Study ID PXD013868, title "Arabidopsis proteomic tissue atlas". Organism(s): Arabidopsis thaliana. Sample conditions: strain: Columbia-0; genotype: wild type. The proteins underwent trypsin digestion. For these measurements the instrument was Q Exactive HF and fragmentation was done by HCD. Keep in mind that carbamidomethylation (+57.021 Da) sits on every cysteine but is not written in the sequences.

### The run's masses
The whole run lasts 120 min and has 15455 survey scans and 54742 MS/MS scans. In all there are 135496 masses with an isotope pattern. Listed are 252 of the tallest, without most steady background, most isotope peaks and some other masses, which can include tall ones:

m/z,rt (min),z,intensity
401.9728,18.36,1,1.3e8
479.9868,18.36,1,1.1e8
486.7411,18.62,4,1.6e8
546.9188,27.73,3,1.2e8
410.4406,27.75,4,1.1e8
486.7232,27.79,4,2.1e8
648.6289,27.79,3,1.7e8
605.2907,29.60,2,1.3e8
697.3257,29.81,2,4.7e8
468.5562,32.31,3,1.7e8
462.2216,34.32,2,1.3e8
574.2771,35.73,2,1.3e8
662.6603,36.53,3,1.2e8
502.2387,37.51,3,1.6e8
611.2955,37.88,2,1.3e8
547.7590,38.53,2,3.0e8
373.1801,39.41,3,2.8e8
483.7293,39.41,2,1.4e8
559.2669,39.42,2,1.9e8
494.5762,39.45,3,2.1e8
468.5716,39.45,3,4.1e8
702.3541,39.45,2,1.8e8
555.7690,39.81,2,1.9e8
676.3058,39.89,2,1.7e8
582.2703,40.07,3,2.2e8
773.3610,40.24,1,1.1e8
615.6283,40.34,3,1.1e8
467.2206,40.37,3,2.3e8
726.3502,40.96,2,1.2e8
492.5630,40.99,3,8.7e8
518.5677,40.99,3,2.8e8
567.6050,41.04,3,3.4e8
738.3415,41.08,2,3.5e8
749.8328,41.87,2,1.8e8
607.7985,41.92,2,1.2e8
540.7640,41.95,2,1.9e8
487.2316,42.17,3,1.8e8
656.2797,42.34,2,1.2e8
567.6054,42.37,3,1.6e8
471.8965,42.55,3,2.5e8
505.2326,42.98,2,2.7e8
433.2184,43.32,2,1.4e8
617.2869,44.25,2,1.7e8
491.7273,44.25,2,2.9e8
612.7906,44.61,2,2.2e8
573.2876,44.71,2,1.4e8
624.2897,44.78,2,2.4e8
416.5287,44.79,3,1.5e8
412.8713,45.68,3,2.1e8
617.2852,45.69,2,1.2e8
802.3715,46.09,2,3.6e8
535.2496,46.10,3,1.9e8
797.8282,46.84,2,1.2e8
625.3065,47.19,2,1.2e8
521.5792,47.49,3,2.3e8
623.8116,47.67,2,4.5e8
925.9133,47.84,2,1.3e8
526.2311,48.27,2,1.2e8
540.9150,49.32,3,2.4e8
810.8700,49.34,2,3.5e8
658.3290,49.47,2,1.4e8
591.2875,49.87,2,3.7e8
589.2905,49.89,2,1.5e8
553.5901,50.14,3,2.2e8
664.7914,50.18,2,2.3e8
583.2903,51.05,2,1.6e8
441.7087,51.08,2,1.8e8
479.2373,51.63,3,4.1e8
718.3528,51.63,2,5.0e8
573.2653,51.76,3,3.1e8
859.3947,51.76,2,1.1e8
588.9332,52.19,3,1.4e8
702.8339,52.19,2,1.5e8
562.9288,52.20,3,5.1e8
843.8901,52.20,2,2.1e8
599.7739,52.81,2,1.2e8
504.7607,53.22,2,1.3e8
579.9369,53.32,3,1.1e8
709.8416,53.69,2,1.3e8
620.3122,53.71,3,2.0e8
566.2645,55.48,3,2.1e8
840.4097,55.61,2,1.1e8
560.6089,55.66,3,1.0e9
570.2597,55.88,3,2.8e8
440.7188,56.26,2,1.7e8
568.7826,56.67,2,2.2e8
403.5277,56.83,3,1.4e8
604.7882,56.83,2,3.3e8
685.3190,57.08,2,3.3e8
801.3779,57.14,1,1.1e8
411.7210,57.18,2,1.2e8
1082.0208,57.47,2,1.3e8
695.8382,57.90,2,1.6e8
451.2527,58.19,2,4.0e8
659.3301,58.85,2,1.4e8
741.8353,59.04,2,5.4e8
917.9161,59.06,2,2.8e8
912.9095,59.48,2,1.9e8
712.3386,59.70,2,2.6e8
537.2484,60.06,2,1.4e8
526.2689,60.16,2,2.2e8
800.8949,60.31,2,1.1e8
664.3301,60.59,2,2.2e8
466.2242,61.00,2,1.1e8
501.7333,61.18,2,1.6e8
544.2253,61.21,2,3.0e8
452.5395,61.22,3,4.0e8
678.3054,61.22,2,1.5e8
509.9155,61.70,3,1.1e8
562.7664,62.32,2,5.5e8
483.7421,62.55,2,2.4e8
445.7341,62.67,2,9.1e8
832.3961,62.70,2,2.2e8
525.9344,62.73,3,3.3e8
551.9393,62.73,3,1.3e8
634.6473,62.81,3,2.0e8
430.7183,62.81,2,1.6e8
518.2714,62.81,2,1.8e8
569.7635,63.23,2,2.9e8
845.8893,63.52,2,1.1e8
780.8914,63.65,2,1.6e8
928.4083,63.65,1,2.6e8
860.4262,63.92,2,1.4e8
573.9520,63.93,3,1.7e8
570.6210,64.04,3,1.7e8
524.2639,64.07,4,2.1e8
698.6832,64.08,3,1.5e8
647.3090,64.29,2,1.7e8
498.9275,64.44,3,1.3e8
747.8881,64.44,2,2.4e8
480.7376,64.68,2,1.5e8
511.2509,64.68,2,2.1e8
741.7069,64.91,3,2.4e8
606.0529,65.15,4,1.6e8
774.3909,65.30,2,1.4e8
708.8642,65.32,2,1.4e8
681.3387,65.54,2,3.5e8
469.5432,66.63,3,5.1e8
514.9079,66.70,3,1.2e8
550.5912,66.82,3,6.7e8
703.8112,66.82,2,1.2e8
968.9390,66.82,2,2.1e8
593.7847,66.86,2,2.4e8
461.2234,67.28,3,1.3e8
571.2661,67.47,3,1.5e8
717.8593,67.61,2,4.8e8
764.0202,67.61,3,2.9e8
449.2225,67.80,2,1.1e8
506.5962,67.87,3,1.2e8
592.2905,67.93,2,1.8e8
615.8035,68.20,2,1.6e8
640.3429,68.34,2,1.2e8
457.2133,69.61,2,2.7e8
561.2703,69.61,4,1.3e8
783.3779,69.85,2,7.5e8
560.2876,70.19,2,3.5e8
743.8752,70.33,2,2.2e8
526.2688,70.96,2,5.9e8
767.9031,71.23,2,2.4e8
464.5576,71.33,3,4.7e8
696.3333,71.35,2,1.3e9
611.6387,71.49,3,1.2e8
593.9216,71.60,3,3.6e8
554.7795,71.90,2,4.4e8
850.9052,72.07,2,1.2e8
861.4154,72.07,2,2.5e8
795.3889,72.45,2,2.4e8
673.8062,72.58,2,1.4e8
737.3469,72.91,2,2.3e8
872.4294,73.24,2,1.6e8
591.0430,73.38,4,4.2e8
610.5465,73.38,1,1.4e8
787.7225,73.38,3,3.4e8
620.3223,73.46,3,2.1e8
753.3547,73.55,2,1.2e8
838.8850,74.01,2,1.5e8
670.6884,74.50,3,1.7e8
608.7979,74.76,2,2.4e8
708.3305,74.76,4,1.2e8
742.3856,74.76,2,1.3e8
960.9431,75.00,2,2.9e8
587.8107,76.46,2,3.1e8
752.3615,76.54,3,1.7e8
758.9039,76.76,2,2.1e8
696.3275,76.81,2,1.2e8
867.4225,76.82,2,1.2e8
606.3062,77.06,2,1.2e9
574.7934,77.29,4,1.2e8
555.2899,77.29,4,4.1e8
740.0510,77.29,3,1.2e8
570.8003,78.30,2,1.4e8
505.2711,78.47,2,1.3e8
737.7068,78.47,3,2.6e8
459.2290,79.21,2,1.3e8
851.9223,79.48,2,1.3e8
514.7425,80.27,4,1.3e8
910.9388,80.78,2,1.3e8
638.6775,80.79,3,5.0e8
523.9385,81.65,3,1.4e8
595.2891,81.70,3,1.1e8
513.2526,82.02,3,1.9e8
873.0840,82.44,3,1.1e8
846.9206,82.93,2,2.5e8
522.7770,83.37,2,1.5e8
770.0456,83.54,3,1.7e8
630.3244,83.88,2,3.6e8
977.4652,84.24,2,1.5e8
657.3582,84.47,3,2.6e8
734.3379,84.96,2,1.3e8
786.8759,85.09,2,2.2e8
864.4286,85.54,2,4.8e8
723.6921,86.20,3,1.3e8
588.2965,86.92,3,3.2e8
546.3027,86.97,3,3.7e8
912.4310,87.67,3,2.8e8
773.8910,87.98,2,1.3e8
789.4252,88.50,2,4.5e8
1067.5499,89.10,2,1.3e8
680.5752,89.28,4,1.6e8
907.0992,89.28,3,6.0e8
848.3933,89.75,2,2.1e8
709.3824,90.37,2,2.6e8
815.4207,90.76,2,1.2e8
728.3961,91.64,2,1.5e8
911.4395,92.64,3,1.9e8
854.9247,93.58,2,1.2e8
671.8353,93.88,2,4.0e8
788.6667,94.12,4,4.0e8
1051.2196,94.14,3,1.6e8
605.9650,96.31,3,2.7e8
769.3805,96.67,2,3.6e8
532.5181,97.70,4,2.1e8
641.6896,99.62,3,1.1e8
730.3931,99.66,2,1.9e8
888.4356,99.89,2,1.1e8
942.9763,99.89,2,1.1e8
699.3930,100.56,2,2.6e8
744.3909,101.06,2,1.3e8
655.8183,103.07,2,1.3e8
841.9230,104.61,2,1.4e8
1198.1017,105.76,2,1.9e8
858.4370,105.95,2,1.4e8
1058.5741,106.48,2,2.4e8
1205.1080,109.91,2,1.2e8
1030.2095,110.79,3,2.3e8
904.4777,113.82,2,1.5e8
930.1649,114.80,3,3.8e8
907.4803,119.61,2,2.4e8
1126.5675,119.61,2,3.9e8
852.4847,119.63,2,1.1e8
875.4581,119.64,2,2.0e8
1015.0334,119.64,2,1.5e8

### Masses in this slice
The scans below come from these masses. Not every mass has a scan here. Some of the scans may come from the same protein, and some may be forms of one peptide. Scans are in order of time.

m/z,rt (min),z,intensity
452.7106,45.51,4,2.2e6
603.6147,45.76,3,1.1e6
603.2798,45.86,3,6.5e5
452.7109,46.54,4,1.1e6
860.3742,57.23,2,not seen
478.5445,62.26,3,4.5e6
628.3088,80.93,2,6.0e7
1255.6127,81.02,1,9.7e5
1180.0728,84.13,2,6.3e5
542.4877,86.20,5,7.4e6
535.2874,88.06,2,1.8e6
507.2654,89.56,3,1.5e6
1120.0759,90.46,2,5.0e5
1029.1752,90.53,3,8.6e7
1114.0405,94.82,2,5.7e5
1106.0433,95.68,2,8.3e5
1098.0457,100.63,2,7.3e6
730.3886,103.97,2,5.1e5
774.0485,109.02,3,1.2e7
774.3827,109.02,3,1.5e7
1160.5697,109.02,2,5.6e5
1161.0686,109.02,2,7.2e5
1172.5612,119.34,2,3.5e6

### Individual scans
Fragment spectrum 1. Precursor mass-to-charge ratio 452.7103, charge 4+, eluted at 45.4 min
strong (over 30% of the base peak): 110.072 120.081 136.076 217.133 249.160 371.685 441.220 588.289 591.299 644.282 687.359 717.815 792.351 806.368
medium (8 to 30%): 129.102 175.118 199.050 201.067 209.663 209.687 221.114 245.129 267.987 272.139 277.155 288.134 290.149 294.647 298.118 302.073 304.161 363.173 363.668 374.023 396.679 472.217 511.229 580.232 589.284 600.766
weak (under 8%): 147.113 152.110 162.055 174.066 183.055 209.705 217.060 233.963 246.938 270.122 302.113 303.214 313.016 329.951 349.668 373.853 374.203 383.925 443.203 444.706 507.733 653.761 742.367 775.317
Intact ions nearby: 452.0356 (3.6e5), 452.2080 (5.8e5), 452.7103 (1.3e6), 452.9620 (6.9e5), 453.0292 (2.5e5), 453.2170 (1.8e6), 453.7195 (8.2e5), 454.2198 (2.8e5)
ID: IYPFSGEAHGSDEDRK, probability 0.99
Ion assignments:
mz,ion
110.072,imm. H
120.081,imm. F
129.102,y_1-H2O
136.076,imm. Y
147.113,y_1
152.110,y_2^2+
249.160,a_2
277.155,b_2
303.214,y_2
374.203,b_3
472.217,y_8^2+
507.733,y_9^2+
511.229,y_14^3+
600.766,y_11^2+
644.282,y_12^2+
717.815,y_13^2+
806.368,y_7

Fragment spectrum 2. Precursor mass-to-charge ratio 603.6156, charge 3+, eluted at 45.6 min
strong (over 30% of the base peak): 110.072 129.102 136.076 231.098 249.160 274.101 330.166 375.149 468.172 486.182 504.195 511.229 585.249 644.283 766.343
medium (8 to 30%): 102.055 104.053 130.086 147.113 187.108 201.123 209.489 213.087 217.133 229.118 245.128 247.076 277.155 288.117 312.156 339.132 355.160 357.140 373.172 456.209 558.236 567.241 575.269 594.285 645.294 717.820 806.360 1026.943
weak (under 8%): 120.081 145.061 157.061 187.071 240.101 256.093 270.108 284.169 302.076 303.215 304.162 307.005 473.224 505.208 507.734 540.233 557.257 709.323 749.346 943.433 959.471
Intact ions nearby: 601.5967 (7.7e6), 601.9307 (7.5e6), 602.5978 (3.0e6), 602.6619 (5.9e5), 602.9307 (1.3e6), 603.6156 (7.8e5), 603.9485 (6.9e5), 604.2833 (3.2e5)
ID: IYPFSGEAHGSDEDRK with an M+1 precursor, probability 0.99
Ion assignments:
mz,ion
102.055,imm. E
110.072,imm. H
120.081,imm. F
129.102,y_1-H2O
130.086,y_1-NH3
136.076,imm. Y
147.113,y_1
249.160,a_2
277.155,b_2
303.215,y_2
507.734,y_9^2+
511.229,y_14^3+
644.283,y_12^2+
645.294,y_5-NH3
717.820,y_13^2+
749.346,y_6
766.343,y_14^2+
806.360,y_7
943.433,y_8

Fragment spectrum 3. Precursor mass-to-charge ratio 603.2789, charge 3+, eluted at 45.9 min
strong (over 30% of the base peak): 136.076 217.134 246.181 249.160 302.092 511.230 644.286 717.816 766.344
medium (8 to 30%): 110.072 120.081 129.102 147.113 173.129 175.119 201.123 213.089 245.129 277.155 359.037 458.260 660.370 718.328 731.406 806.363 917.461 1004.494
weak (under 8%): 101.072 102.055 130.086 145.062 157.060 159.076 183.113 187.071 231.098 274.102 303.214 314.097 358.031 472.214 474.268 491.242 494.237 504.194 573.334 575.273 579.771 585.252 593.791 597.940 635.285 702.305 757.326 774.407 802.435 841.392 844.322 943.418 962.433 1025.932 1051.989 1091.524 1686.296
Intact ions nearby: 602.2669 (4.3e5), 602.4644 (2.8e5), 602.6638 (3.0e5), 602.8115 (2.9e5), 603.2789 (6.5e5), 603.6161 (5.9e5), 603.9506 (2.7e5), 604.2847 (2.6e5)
The same neutral mass as scan 1, at another charge. The peaks in common include that scan's b_2, y_1, y_2, y_7, y_8^2+, y_12^2+, y_13^2+ and y_14^3+.
ID: IYPFSGEAHGSDEDRK, probability 0.90
Ion assignments:
mz,ion
102.055,imm. E
110.072,imm. H
120.081,imm. F
129.102,y_1-H2O
130.086,y_1-NH3
136.076,imm. Y
145.062,SG internal
147.113,y_1
159.076,GE-CO internal
187.071,GE internal
217.134,PF-CO internal
245.129,PF internal
249.160,a_2
274.102,SGE internal
277.155,b_2
303.214,y_2
472.214,y_8^2+
511.230,y_14^3+
635.285,y_12-H2O^2+
644.286,y_12^2+
717.816,y_13^2+
757.326,y_14-H2O^2+
766.344,y_14^2+
806.363,y_7
943.418,y_8

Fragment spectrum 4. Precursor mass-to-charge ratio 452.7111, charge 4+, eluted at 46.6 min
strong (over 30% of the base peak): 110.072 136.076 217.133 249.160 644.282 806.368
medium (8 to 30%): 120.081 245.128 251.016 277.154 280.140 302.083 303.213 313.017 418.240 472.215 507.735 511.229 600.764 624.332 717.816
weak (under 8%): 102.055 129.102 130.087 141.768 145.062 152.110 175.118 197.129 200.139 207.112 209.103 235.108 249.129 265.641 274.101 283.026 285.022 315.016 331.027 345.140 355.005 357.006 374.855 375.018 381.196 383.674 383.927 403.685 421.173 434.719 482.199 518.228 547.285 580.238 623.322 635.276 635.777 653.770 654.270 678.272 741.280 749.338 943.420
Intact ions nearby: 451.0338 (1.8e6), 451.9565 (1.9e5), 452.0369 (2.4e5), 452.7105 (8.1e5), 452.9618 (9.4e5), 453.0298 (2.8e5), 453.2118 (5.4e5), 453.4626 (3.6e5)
Same neutral mass as scan 3, in a different charge state. The peaks in common include scan 3's b_2, y_2, y_7, y_8, y_8^2+, y_12^2+, y_13^2+ and y_14^3+.
ID: IYPFSGEAHGSDEDRK, probability 0.99
Ion assignments:
mz,ion
102.055,imm. E
110.072,imm. H
120.081,imm. F
129.102,y_1-H2O
130.087,y_1-NH3
136.076,imm. Y
145.062,SG internal
152.110,y_2^2+
207.112,FS-CO internal
209.103,AH internal
217.133,PF-CO internal
235.108,FS internal
245.128,PF internal
249.160,a_2
274.101,SGE internal
277.154,b_2
303.213,y_2
345.140,SGEA internal
383.674,y_14^4+
383.927,y_14^4+ isotope
403.685,y_7^2+
418.240,y_3
421.173,FSGE internal
472.215,y_8^2+
507.735,y_9^2+
511.229,y_14^3+
547.285,y_4
600.764,y_11^2+
635.276,y_12-H2O^2+
635.777,y_12-H2O^2+ isotope
644.282,y_12^2+
717.816,y_13^2+
749.338,y_6
806.368,y_7
943.420,y_8

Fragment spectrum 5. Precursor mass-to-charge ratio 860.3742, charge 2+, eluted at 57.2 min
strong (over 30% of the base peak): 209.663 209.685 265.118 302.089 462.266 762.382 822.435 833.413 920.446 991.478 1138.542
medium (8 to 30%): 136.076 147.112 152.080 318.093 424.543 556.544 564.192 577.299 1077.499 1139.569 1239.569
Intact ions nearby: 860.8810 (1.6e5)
ID: DSDYTFASAGQN[Deamidated]SISR, probability 0.98
Ion assignments:
mz,ion
136.076,imm. Y
265.118,YT internal
318.093,b_3
462.266,y_4
564.192,b_5-H2O
577.299,y_5
762.382,y_7
833.413,y_8
920.446,y_9
991.478,y_10
1138.542,y_11

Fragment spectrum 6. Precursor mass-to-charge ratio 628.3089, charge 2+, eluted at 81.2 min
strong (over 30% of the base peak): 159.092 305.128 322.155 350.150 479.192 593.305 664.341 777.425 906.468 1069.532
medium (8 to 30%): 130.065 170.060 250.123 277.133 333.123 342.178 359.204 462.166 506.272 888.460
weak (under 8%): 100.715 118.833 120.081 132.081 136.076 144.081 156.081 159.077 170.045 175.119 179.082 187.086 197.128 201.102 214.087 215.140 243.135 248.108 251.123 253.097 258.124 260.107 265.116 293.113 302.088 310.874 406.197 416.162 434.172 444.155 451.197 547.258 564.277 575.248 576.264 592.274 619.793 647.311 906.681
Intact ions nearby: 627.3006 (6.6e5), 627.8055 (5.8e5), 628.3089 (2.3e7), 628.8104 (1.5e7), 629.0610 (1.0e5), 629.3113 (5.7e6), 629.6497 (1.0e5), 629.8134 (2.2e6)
ID: WYEIASFPSR, probability 0.99
Ion assignments:
mz,ion
120.081,imm. F
136.076,imm. Y
159.077,AS internal
159.092,imm. W
175.119,y_1
215.140,EI-CO internal
243.135,EI internal
265.116,YE-CO internal
293.113,YE internal
322.155,a_2
342.178,y_3-NH3
350.150,b_2
359.204,y_3
406.197,YEI internal
451.197,a_3
479.192,b_3
506.272,y_4
564.277,a_4
592.274,b_4
593.305,y_5
619.793,precursor-NH3^2+
647.311,y_6-NH3
664.341,y_6
777.425,y_7
888.460,y_8-H2O
906.468,y_8
1069.532,y_9

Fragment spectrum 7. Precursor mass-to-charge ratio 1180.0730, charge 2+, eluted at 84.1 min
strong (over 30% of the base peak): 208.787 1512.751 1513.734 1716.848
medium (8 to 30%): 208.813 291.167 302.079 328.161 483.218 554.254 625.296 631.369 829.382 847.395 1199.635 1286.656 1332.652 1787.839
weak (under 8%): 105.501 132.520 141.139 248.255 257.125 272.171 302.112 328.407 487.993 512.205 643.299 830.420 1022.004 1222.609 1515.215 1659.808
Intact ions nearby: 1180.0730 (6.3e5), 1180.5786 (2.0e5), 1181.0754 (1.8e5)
ID: SIDGGAAAGFPESPEAAAEAGLVSGK, probability 0.90
Ion assignments:
mz,ion
257.125,GGAA internal
291.167,y_3
483.218,b_6-H2O
554.254,b_7-H2O
625.296,b_8-H2O
631.369,y_7
643.299,b_8
829.382,b_10-H2O
830.420,y_17^2+
847.395,b_10
1199.635,y_13
1286.656,y_14
1512.751,y_16
1659.808,y_17
1716.848,y_18

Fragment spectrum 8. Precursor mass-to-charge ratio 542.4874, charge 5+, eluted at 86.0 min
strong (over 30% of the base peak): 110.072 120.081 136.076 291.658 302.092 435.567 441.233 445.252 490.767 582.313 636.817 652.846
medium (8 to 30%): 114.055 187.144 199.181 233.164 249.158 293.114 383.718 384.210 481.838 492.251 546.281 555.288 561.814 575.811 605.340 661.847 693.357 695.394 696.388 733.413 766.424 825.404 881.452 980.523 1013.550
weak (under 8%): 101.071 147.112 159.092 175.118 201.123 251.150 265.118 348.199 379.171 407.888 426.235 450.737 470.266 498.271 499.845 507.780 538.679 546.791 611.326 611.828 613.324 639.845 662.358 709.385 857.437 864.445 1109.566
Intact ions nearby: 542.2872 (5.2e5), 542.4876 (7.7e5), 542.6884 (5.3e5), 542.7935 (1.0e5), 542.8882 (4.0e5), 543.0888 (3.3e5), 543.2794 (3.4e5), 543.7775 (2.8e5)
ID: [Carbamyl]-AQHLLHGTLHATIYEVDALHGGGVR, probability 0.50
Ion assignments:
mz,ion
101.071,imm. Q
110.072,imm. H
136.076,imm. Y
175.118,y_1
251.150,HL internal
265.118,YE-CO internal
291.658,y_6^2+
293.114,YE internal
348.199,y_7^2+
383.718,y_8^2+
441.233,y_9^2+
445.252,y_5
490.767,y_10^2+
507.780,b_9^2+
546.281,y_11-H2O^2+
555.288,y_11^2+
582.313,y_6
611.828,b_11^2+
636.817,y_12^2+
662.358,b_12^2+
693.357,y_13^2+
695.394,y_7
766.424,y_8
864.445,y_9-NH3
881.452,y_9
980.523,y_10
1109.566,y_11

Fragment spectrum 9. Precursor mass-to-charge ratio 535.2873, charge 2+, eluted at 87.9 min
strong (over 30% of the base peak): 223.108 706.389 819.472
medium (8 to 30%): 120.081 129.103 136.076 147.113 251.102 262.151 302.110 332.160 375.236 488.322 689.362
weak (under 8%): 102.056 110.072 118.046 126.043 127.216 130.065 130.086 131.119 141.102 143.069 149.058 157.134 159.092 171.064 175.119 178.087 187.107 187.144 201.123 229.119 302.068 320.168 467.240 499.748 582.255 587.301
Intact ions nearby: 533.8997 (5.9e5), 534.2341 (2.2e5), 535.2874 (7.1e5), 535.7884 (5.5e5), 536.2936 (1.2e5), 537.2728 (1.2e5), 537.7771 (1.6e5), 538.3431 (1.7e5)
ID: SYLW[Dioxidation]ILSR, probability 0.90
Ion assignments:
mz,ion
136.076,imm. Y
159.092,imm. W
175.119,y_1
201.123,LS internal
223.108,a_2
251.102,b_2
262.151,y_2
332.160,LW[Dioxidation] internal
375.236,y_3
488.322,y_4
582.255,b_4
689.362,y_5-NH3
706.389,y_5
819.472,y_6

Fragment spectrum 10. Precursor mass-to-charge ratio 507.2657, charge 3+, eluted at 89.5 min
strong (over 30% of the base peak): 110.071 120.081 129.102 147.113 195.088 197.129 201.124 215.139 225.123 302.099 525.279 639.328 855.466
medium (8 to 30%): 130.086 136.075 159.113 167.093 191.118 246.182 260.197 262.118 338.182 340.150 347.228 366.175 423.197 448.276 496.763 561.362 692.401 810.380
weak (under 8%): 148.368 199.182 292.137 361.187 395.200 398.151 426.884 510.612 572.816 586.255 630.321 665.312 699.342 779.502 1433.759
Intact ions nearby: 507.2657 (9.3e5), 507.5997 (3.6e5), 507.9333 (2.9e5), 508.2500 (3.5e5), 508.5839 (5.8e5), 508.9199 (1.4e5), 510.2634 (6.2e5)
ID: ELDLGHYMLTSIK, probability 0.99
Ion assignments:
mz,ion
110.071,imm. H
129.102,y_1-H2O
130.086,y_1-NH3
136.075,imm. Y
147.113,y_1
167.093,GH-CO internal
195.088,GH internal
201.124,SI internal
215.139,a_2
225.123,b_2-H2O
260.197,y_2
340.150,b_3-H2O
347.228,y_3
423.197,DLGH internal
448.276,y_4
496.763,y_8^2+
525.279,y_9^2+
561.362,y_5
572.816,y_10-H2O^2+
630.321,y_11-H2O^2+
639.328,y_11^2+
692.401,y_6
810.380,b_7-H2O
855.466,y_7

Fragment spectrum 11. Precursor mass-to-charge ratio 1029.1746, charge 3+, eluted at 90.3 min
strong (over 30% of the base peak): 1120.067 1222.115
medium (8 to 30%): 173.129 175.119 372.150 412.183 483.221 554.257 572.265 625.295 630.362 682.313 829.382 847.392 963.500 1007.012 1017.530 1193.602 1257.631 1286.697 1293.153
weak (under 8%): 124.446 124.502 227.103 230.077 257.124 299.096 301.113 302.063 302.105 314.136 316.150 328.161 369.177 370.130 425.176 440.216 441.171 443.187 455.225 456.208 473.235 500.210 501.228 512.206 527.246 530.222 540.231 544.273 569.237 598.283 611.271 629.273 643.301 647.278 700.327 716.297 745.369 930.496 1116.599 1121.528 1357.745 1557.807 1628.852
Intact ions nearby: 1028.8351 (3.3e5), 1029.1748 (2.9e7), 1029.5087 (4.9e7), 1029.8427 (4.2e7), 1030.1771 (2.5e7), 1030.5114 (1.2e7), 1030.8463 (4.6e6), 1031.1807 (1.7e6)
Against scan 7, this peptide measures about 726.37 Da heavier. The peaks in common include that scan's b_8 and b_10. Moved by the same mass, divided by the ion's charge: scan 7's y_3 to 1017.530 (y_9 here), y_7 to 1357.745 (y_13 here), y_17^2+ to 1193.602 (y_23^2+ here).
ID: SIDGGAAAGFPESPEAAAEAGLVSGKDNIIDR, probability 0.99
Ion assignments:
mz,ion
173.129,a_2
175.119,y_1
227.103,PE internal
230.077,DN internal
257.124,GGAA internal
301.113,DGGA internal
314.136,PES internal
316.150,b_3
369.177,PEAA internal
412.183,b_5-H2O
440.216,PEAAA internal
473.235,a_6
483.221,b_6-H2O
501.228,b_6
540.231,PESPE internal
544.273,a_7
554.257,b_7-H2O
572.265,b_7
611.271,PESPEA internal
625.295,b_8-H2O
630.362,y_5
643.301,b_8
682.313,b_9-H2O
700.327,b_9
745.369,y_6
829.382,b_10-H2O
847.392,b_10
930.496,y_8
963.500,y_19^2+
1007.012,y_20^2+
1017.530,y_9
1116.599,y_10
1120.067,y_22^2+
1193.602,y_23^2+
1222.115,y_24^2+
1257.631,y_25^2+
1286.697,y_12
1293.153,y_26^2+
1357.745,y_13
1557.807,y_15
1628.852,y_16

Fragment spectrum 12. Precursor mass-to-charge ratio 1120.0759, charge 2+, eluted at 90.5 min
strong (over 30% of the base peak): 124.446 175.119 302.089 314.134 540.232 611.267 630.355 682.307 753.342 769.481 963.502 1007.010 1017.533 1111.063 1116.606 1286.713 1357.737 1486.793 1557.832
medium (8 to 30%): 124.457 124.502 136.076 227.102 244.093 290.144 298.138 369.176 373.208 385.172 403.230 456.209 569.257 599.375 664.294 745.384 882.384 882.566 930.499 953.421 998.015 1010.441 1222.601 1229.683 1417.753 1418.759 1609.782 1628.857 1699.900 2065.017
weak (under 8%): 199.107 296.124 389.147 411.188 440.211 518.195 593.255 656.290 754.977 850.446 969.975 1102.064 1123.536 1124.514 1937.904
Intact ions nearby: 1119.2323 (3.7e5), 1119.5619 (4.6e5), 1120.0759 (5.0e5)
Compared with scan 11, this peptide measures about 846.36 Da lighter. The peaks in common include scan 11's y_9, y_10, y_12, y_13, y_15, y_16, y_19^2+ and y_20^2+.
ID: PESPEAAAEAGLVSGKDNIIDR, probability 0.90
Ion assignments:
mz,ion
175.119,y_1
199.107,a_2
227.102,b_2
290.144,y_2
296.124,b_3-H2O
298.138,PEA internal
314.134,b_3
369.176,PEAA internal
385.172,SPEA internal
403.230,y_3
411.188,b_4
440.211,PEAAA internal
540.232,b_5
569.257,PEAAAE internal
593.255,b_6-H2O
611.267,b_6
630.355,y_5
664.294,b_7-H2O
682.307,b_7
745.384,y_6
753.342,b_8
850.446,y_17^2+
882.384,b_9
930.499,y_8
953.421,b_10
963.502,y_19^2+
998.015,y_20-H2O^2+
1007.010,y_20^2+
1010.441,b_11
1017.533,y_9
1111.063,precursor-H2O^2+
1116.606,y_10
1123.536,b_12
1222.601,b_13
1229.683,y_11
1286.713,y_12
1357.737,y_13
1486.793,y_14
1557.832,y_15
1609.782,b_17
1628.857,y_16
1699.900,y_17
2065.017,b_21

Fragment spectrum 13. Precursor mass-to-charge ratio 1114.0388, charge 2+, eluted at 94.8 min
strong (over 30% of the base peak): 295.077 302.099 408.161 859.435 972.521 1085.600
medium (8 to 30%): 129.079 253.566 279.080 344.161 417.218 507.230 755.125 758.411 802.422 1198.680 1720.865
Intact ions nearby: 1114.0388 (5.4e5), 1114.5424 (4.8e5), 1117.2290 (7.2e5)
ID: M[Oxidation]M[Oxidation]IVDDEYIIIGSANINQR, probability 0.99
Ion assignments:
mz,ion
295.077,b_2
344.161,b_3-CH4SO
408.161,b_3
417.218,y_3
507.230,b_4
802.422,y_7
859.435,y_8
972.521,y_9
1085.600,y_10
1198.680,y_11
1720.865,y_15

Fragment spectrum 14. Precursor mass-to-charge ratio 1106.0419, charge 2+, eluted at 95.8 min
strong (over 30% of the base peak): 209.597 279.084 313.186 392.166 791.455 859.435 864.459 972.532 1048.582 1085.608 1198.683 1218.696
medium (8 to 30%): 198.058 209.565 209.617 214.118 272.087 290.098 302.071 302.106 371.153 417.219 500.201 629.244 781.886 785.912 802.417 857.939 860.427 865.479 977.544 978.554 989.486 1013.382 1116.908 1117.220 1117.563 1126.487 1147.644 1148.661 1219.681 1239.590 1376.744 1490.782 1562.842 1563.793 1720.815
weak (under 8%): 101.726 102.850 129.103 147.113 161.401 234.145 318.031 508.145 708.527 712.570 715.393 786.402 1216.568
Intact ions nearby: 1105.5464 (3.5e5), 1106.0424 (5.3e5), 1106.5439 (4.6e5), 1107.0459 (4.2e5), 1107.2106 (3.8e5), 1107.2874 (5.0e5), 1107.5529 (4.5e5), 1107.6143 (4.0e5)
Against scan 13, the neutral mass is about 15.99 Da lighter. Shared peaks include that scan's y_3, y_7, y_8, y_9, y_10 and y_11. Shifted by that mass: scan 13's b_2 to 279.084, b_3 to 392.166.
ID: MM[Oxidation]IVDDEYIIIGSANINQR, probability 0.65 / M[Oxidation]MIVDDEYIIIGSANINQR, probability 0.30
The site of the modification is ambiguous.
Ion assignments (best match):
mz,ion
279.084,b_2
392.166,b_3
417.219,y_3
715.393,y_6
802.417,y_7
859.435,y_8
972.532,y_9
1013.382,b_8
1085.608,y_10
1126.487,b_9
1198.683,y_11
1490.782,y_13

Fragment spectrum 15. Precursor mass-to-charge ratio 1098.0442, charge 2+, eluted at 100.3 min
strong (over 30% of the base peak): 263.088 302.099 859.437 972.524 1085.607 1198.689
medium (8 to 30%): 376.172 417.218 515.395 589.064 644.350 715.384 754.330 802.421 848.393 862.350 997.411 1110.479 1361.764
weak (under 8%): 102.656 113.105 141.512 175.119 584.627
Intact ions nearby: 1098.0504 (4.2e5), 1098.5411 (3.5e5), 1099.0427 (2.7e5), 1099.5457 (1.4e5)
Compared with scan 13, this peptide measures about 31.99 Da lighter. The peaks in common include that scan's y_3, y_7, y_8, y_9, y_10 and y_11. Shifted by that mass: that scan's b_2 to 263.088, b_3 to 376.172.
ID: MMIVDDEYIIIGSANINQR, probability 0.99
Ion assignments:
mz,ion
175.119,y_1
263.088,b_2
376.172,b_3
417.218,y_3
644.350,y_5
715.384,y_6
802.421,y_7
859.437,y_8
972.524,y_9
997.411,b_8
1085.607,y_10
1110.479,b_9
1198.689,y_11
1361.764,y_12

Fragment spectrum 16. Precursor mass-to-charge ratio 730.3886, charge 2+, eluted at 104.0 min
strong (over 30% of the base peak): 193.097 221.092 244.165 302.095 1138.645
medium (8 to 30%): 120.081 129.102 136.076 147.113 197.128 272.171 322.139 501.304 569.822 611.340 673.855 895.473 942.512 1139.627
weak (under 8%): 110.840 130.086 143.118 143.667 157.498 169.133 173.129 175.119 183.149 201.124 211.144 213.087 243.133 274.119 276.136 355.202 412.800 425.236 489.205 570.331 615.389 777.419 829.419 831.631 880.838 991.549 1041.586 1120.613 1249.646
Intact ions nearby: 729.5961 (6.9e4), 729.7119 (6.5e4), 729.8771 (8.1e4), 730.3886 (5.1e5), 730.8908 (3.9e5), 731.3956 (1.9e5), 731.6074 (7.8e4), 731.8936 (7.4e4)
ID: GYTPVLDELLDPK, probability 0.99
Ion assignments:
mz,ion
129.102,y_1-H2O
130.086,y_1-NH3
136.076,imm. Y
147.113,y_1
169.133,PV-CO internal
193.097,a_2
197.128,PV internal
213.087,DP internal
221.092,b_2
243.133,EL internal
244.165,y_2
322.139,b_3
425.236,PVLD internal
569.822,y_10^2+
611.340,y_11-H2O^2+
829.419,y_7
942.512,y_8
1041.586,y_9
1120.613,y_10-H2O
1138.645,y_10

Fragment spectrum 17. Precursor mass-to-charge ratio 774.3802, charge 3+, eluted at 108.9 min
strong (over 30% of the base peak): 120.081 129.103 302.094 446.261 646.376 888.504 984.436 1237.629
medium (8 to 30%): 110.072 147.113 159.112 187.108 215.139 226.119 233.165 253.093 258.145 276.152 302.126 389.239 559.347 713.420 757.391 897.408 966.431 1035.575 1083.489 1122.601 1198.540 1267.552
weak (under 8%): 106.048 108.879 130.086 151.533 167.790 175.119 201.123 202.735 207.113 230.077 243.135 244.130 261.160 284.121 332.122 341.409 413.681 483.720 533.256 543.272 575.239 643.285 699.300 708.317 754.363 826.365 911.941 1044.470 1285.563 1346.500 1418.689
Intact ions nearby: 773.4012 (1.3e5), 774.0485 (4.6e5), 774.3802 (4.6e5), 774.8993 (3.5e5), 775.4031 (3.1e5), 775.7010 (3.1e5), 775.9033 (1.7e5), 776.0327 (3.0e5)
ID: KDPQQNDASVDSFLESLGLEK with an M+1 precursor, probability 0.99
Ion assignments:
mz,ion
120.081,imm. F
129.103,y_1-H2O
130.086,y_1-NH3
147.113,y_1
159.112,SV-CO internal
187.108,SV internal
201.123,SL internal
215.139,LE-CO internal
226.119,b_2-H2O
230.077,ND internal
233.165,FL-CO internal
243.135,LE internal
244.130,b_2
258.145,y_2-H2O
261.160,FL internal
276.152,y_2
389.239,y_3
413.681,b_7^2+
446.261,y_4
483.720,b_9-H2O^2+
533.256,b_10-H2O^2+
559.347,y_5
643.285,b_12^2+
646.376,y_6
708.317,b_13-NH3^2+
826.365,b_7
888.504,y_8
897.408,b_8
966.431,b_9-H2O
984.436,b_9
1035.575,y_9
1083.489,b_10
1122.601,y_10
1198.540,b_11
1237.629,y_11
1267.552,b_12-H2O
1285.563,b_12

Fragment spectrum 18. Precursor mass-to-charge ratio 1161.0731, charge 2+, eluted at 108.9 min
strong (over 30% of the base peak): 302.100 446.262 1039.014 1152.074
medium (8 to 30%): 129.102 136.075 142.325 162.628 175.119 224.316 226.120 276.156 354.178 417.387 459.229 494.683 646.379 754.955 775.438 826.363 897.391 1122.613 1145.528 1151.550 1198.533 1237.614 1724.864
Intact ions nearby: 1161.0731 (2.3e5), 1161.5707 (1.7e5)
ID: KDPQQNDASVDSFLESLGLEK with an M+1 precursor, probability 0.90
Ion assignments:
mz,ion
129.102,y_1-H2O
226.120,b_2-H2O
276.156,y_2
354.178,PQQ internal
446.262,y_4
646.379,y_6
826.363,b_7
897.391,b_8
1039.014,y_19^2+
1122.613,y_10
1151.550,precursor-H2O^2+
1152.074,precursor-NH3^2+
1198.533,b_11
1237.614,y_11

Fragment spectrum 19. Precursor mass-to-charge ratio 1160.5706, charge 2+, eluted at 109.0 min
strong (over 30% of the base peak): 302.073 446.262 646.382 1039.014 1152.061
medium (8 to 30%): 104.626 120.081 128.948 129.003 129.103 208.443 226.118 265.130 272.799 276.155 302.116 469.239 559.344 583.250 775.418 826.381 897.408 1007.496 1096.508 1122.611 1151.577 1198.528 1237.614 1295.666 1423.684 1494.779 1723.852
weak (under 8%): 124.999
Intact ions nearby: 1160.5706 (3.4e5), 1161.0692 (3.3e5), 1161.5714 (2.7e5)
ID: KDPQQNDASVDSFLESLGLEK, probability 0.99
Ion assignments:
mz,ion
120.081,imm. F
129.103,y_1-H2O
226.118,b_2-H2O
276.155,y_2
446.262,y_4
469.239,b_4
559.344,y_5
583.250,PQQND internal
646.382,y_6
775.418,y_7
826.381,b_7
897.408,b_8
1039.014,y_19^2+
1096.508,y_20^2+
1122.611,y_10
1151.577,precursor-H2O^2+
1152.061,precursor-NH3^2+
1198.528,b_11
1237.614,y_11
1494.779,y_14
1723.852,y_16

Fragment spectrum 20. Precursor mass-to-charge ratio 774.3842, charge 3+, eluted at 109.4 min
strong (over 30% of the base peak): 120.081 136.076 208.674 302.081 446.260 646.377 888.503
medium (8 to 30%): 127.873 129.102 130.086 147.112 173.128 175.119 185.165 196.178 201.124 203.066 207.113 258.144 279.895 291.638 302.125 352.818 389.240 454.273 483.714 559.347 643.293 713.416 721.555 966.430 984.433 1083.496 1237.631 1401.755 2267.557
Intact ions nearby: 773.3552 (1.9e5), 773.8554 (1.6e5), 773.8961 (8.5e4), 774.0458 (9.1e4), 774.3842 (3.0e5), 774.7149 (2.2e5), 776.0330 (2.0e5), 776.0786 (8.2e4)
ID: KDPQQNDASVDSFLESLGLEK with an M+1 precursor, probability 0.90
Ion assignments:
mz,ion
120.081,imm. F
129.102,y_1-H2O
130.086,y_1-NH3
147.112,y_1
173.128,SL-CO internal
201.124,SL internal
203.066,DS internal
258.144,y_2-H2O
389.240,y_3
446.260,y_4
483.714,b_9-H2O^2+
559.347,y_5
643.293,b_12^2+
646.377,y_6
888.503,y_8
966.430,b_9-H2O
984.433,b_9
1083.496,b_10
1237.631,y_11

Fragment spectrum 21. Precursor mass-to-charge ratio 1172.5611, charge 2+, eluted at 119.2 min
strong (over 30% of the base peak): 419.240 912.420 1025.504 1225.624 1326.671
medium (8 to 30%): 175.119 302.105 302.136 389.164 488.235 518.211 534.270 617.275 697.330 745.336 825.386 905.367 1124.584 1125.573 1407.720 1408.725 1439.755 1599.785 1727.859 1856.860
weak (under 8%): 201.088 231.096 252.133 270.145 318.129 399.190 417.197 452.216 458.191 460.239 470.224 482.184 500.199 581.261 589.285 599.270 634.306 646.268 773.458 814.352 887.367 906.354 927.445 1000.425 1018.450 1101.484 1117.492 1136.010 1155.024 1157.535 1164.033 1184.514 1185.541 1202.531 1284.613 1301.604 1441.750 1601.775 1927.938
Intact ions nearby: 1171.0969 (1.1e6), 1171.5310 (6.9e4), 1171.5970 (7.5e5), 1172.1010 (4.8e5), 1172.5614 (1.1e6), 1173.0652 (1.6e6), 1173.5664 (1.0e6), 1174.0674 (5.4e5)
ID: VSTEAEQCLTTVLSQYDPFR, probability 0.99
Ion assignments:
mz,ion
175.119,y_1
201.088,EA internal
231.096,TE internal
270.145,b_3-H2O
302.136,TEA internal
318.129,STE internal
389.164,STEA internal
399.190,b_4-H2O
417.197,b_4
419.240,y_3
458.191,EAEQ internal
460.239,a_5
470.224,b_5-H2O
488.235,b_5
534.270,y_4
589.285,a_6
599.270,b_6-H2O
617.275,b_6
697.330,y_5
745.336,b_7
825.386,y_6
887.367,b_8-H2O
905.367,b_8
912.420,y_7
1018.450,b_9
1025.504,y_8
1101.484,b_10-H2O
1124.584,y_9
1164.033,precursor-NH3^2+
1202.531,b_11-H2O
1225.624,y_10
1301.604,b_12-H2O
1326.671,y_11
1439.755,y_12
1599.785,y_13
1727.859,y_14
1927.938,y_16

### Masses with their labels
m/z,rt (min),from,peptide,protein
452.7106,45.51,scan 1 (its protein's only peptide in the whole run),IYPFSGEAHGSDEDRK,Cytidyltransferase-like domain-containing protein (A0A178VYM8) (rests on one peptide)
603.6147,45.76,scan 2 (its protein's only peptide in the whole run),IYPFSGEAHGSDEDRK with an M+1 precursor,Cytidyltransferase-like domain-containing protein (A0A178VYM8) (rests on one peptide)
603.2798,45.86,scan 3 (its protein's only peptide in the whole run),IYPFSGEAHGSDEDRK,Cytidyltransferase-like domain-containing protein (A0A178VYM8) (rests on one peptide)
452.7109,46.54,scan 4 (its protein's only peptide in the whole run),IYPFSGEAHGSDEDRK,Cytidyltransferase-like domain-containing protein (A0A178VYM8) (rests on one peptide)
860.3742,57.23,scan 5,DSDYTFASAGQN[Deamidated]SISR,CLASP
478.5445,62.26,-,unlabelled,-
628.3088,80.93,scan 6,WYEIASFPSR,TIL
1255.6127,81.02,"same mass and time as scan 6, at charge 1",WYEIASFPSR,TIL
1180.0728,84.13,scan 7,SIDGGAAAGFPESPEAAAEAGLVSGK,PLDALPHA1
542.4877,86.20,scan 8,[Carbamyl]-AQHLLHGTLHATIYEVDALHGGGVR (uncertain),"PLDALPHA1, if the peptide is right"
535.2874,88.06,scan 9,SYLW[Dioxidation]ILSR,TIL
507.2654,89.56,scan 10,ELDLGHYMLTSIK,CLASP
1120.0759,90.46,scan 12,PESPEAAAEAGLVSGKDNIIDR,PLDALPHA1
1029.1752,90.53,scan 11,SIDGGAAAGFPESPEAAAEAGLVSGKDNIIDR,PLDALPHA1
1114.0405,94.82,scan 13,M[Oxidation]M[Oxidation]IVDDEYIIIGSANINQR,PLDALPHA1 (or a close relative)
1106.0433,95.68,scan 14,MM[Oxidation]IVDDEYIIIGSANINQR (site uncertain),PLDALPHA1 (or a close relative)
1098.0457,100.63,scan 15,MMIVDDEYIIIGSANINQR,PLDALPHA1 (or a close relative)
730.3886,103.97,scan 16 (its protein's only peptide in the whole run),GYTPVLDELLDPK,Fe2OG dioxygenase domain-containing protein (A0A654EG28) (rests on one peptide)
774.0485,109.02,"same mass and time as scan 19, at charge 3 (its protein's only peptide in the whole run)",KDPQQNDASVDSFLESLGLEK,hypothetical protein (A0A7G2FEM0) (rests on one peptide)
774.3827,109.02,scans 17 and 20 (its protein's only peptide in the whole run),KDPQQNDASVDSFLESLGLEK with an M+1 precursor,hypothetical protein (A0A7G2FEM0) (rests on one peptide)
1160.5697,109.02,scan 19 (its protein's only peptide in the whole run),KDPQQNDASVDSFLESLGLEK,hypothetical protein (A0A7G2FEM0) (rests on one peptide)
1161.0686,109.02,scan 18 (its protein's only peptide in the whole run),KDPQQNDASVDSFLESLGLEK with an M+1 precursor,hypothetical protein (A0A7G2FEM0) (rests on one peptide)
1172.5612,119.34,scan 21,VSTEAEQCLTTVLSQYDPFR,CLASP

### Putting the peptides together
- Scans 5, 10 and 21: 3 peptides of CLIP-associated protein (CLASP, Q8RWY6). These scans cover residues 1125-1140, 1185-1197 and 1308-1327 of its 1439 residues.
- Scans 6 and 9: 2 peptides of Temperature-induced lipocalin-1 (TIL, Q9FGT8). These scans cover residues 22-31 and 122-129 of its 186 residues.
- Scans 7, 11, 12, 13, 14 and 15: 4 peptides of Phospholipase D alpha 1 (PLDALPHA1, Q38882). These scans cover residues 469-500 and 664-682 of its 810 residues. 1 of the peptides could also come from a close relative. Scan 8 may belong here too.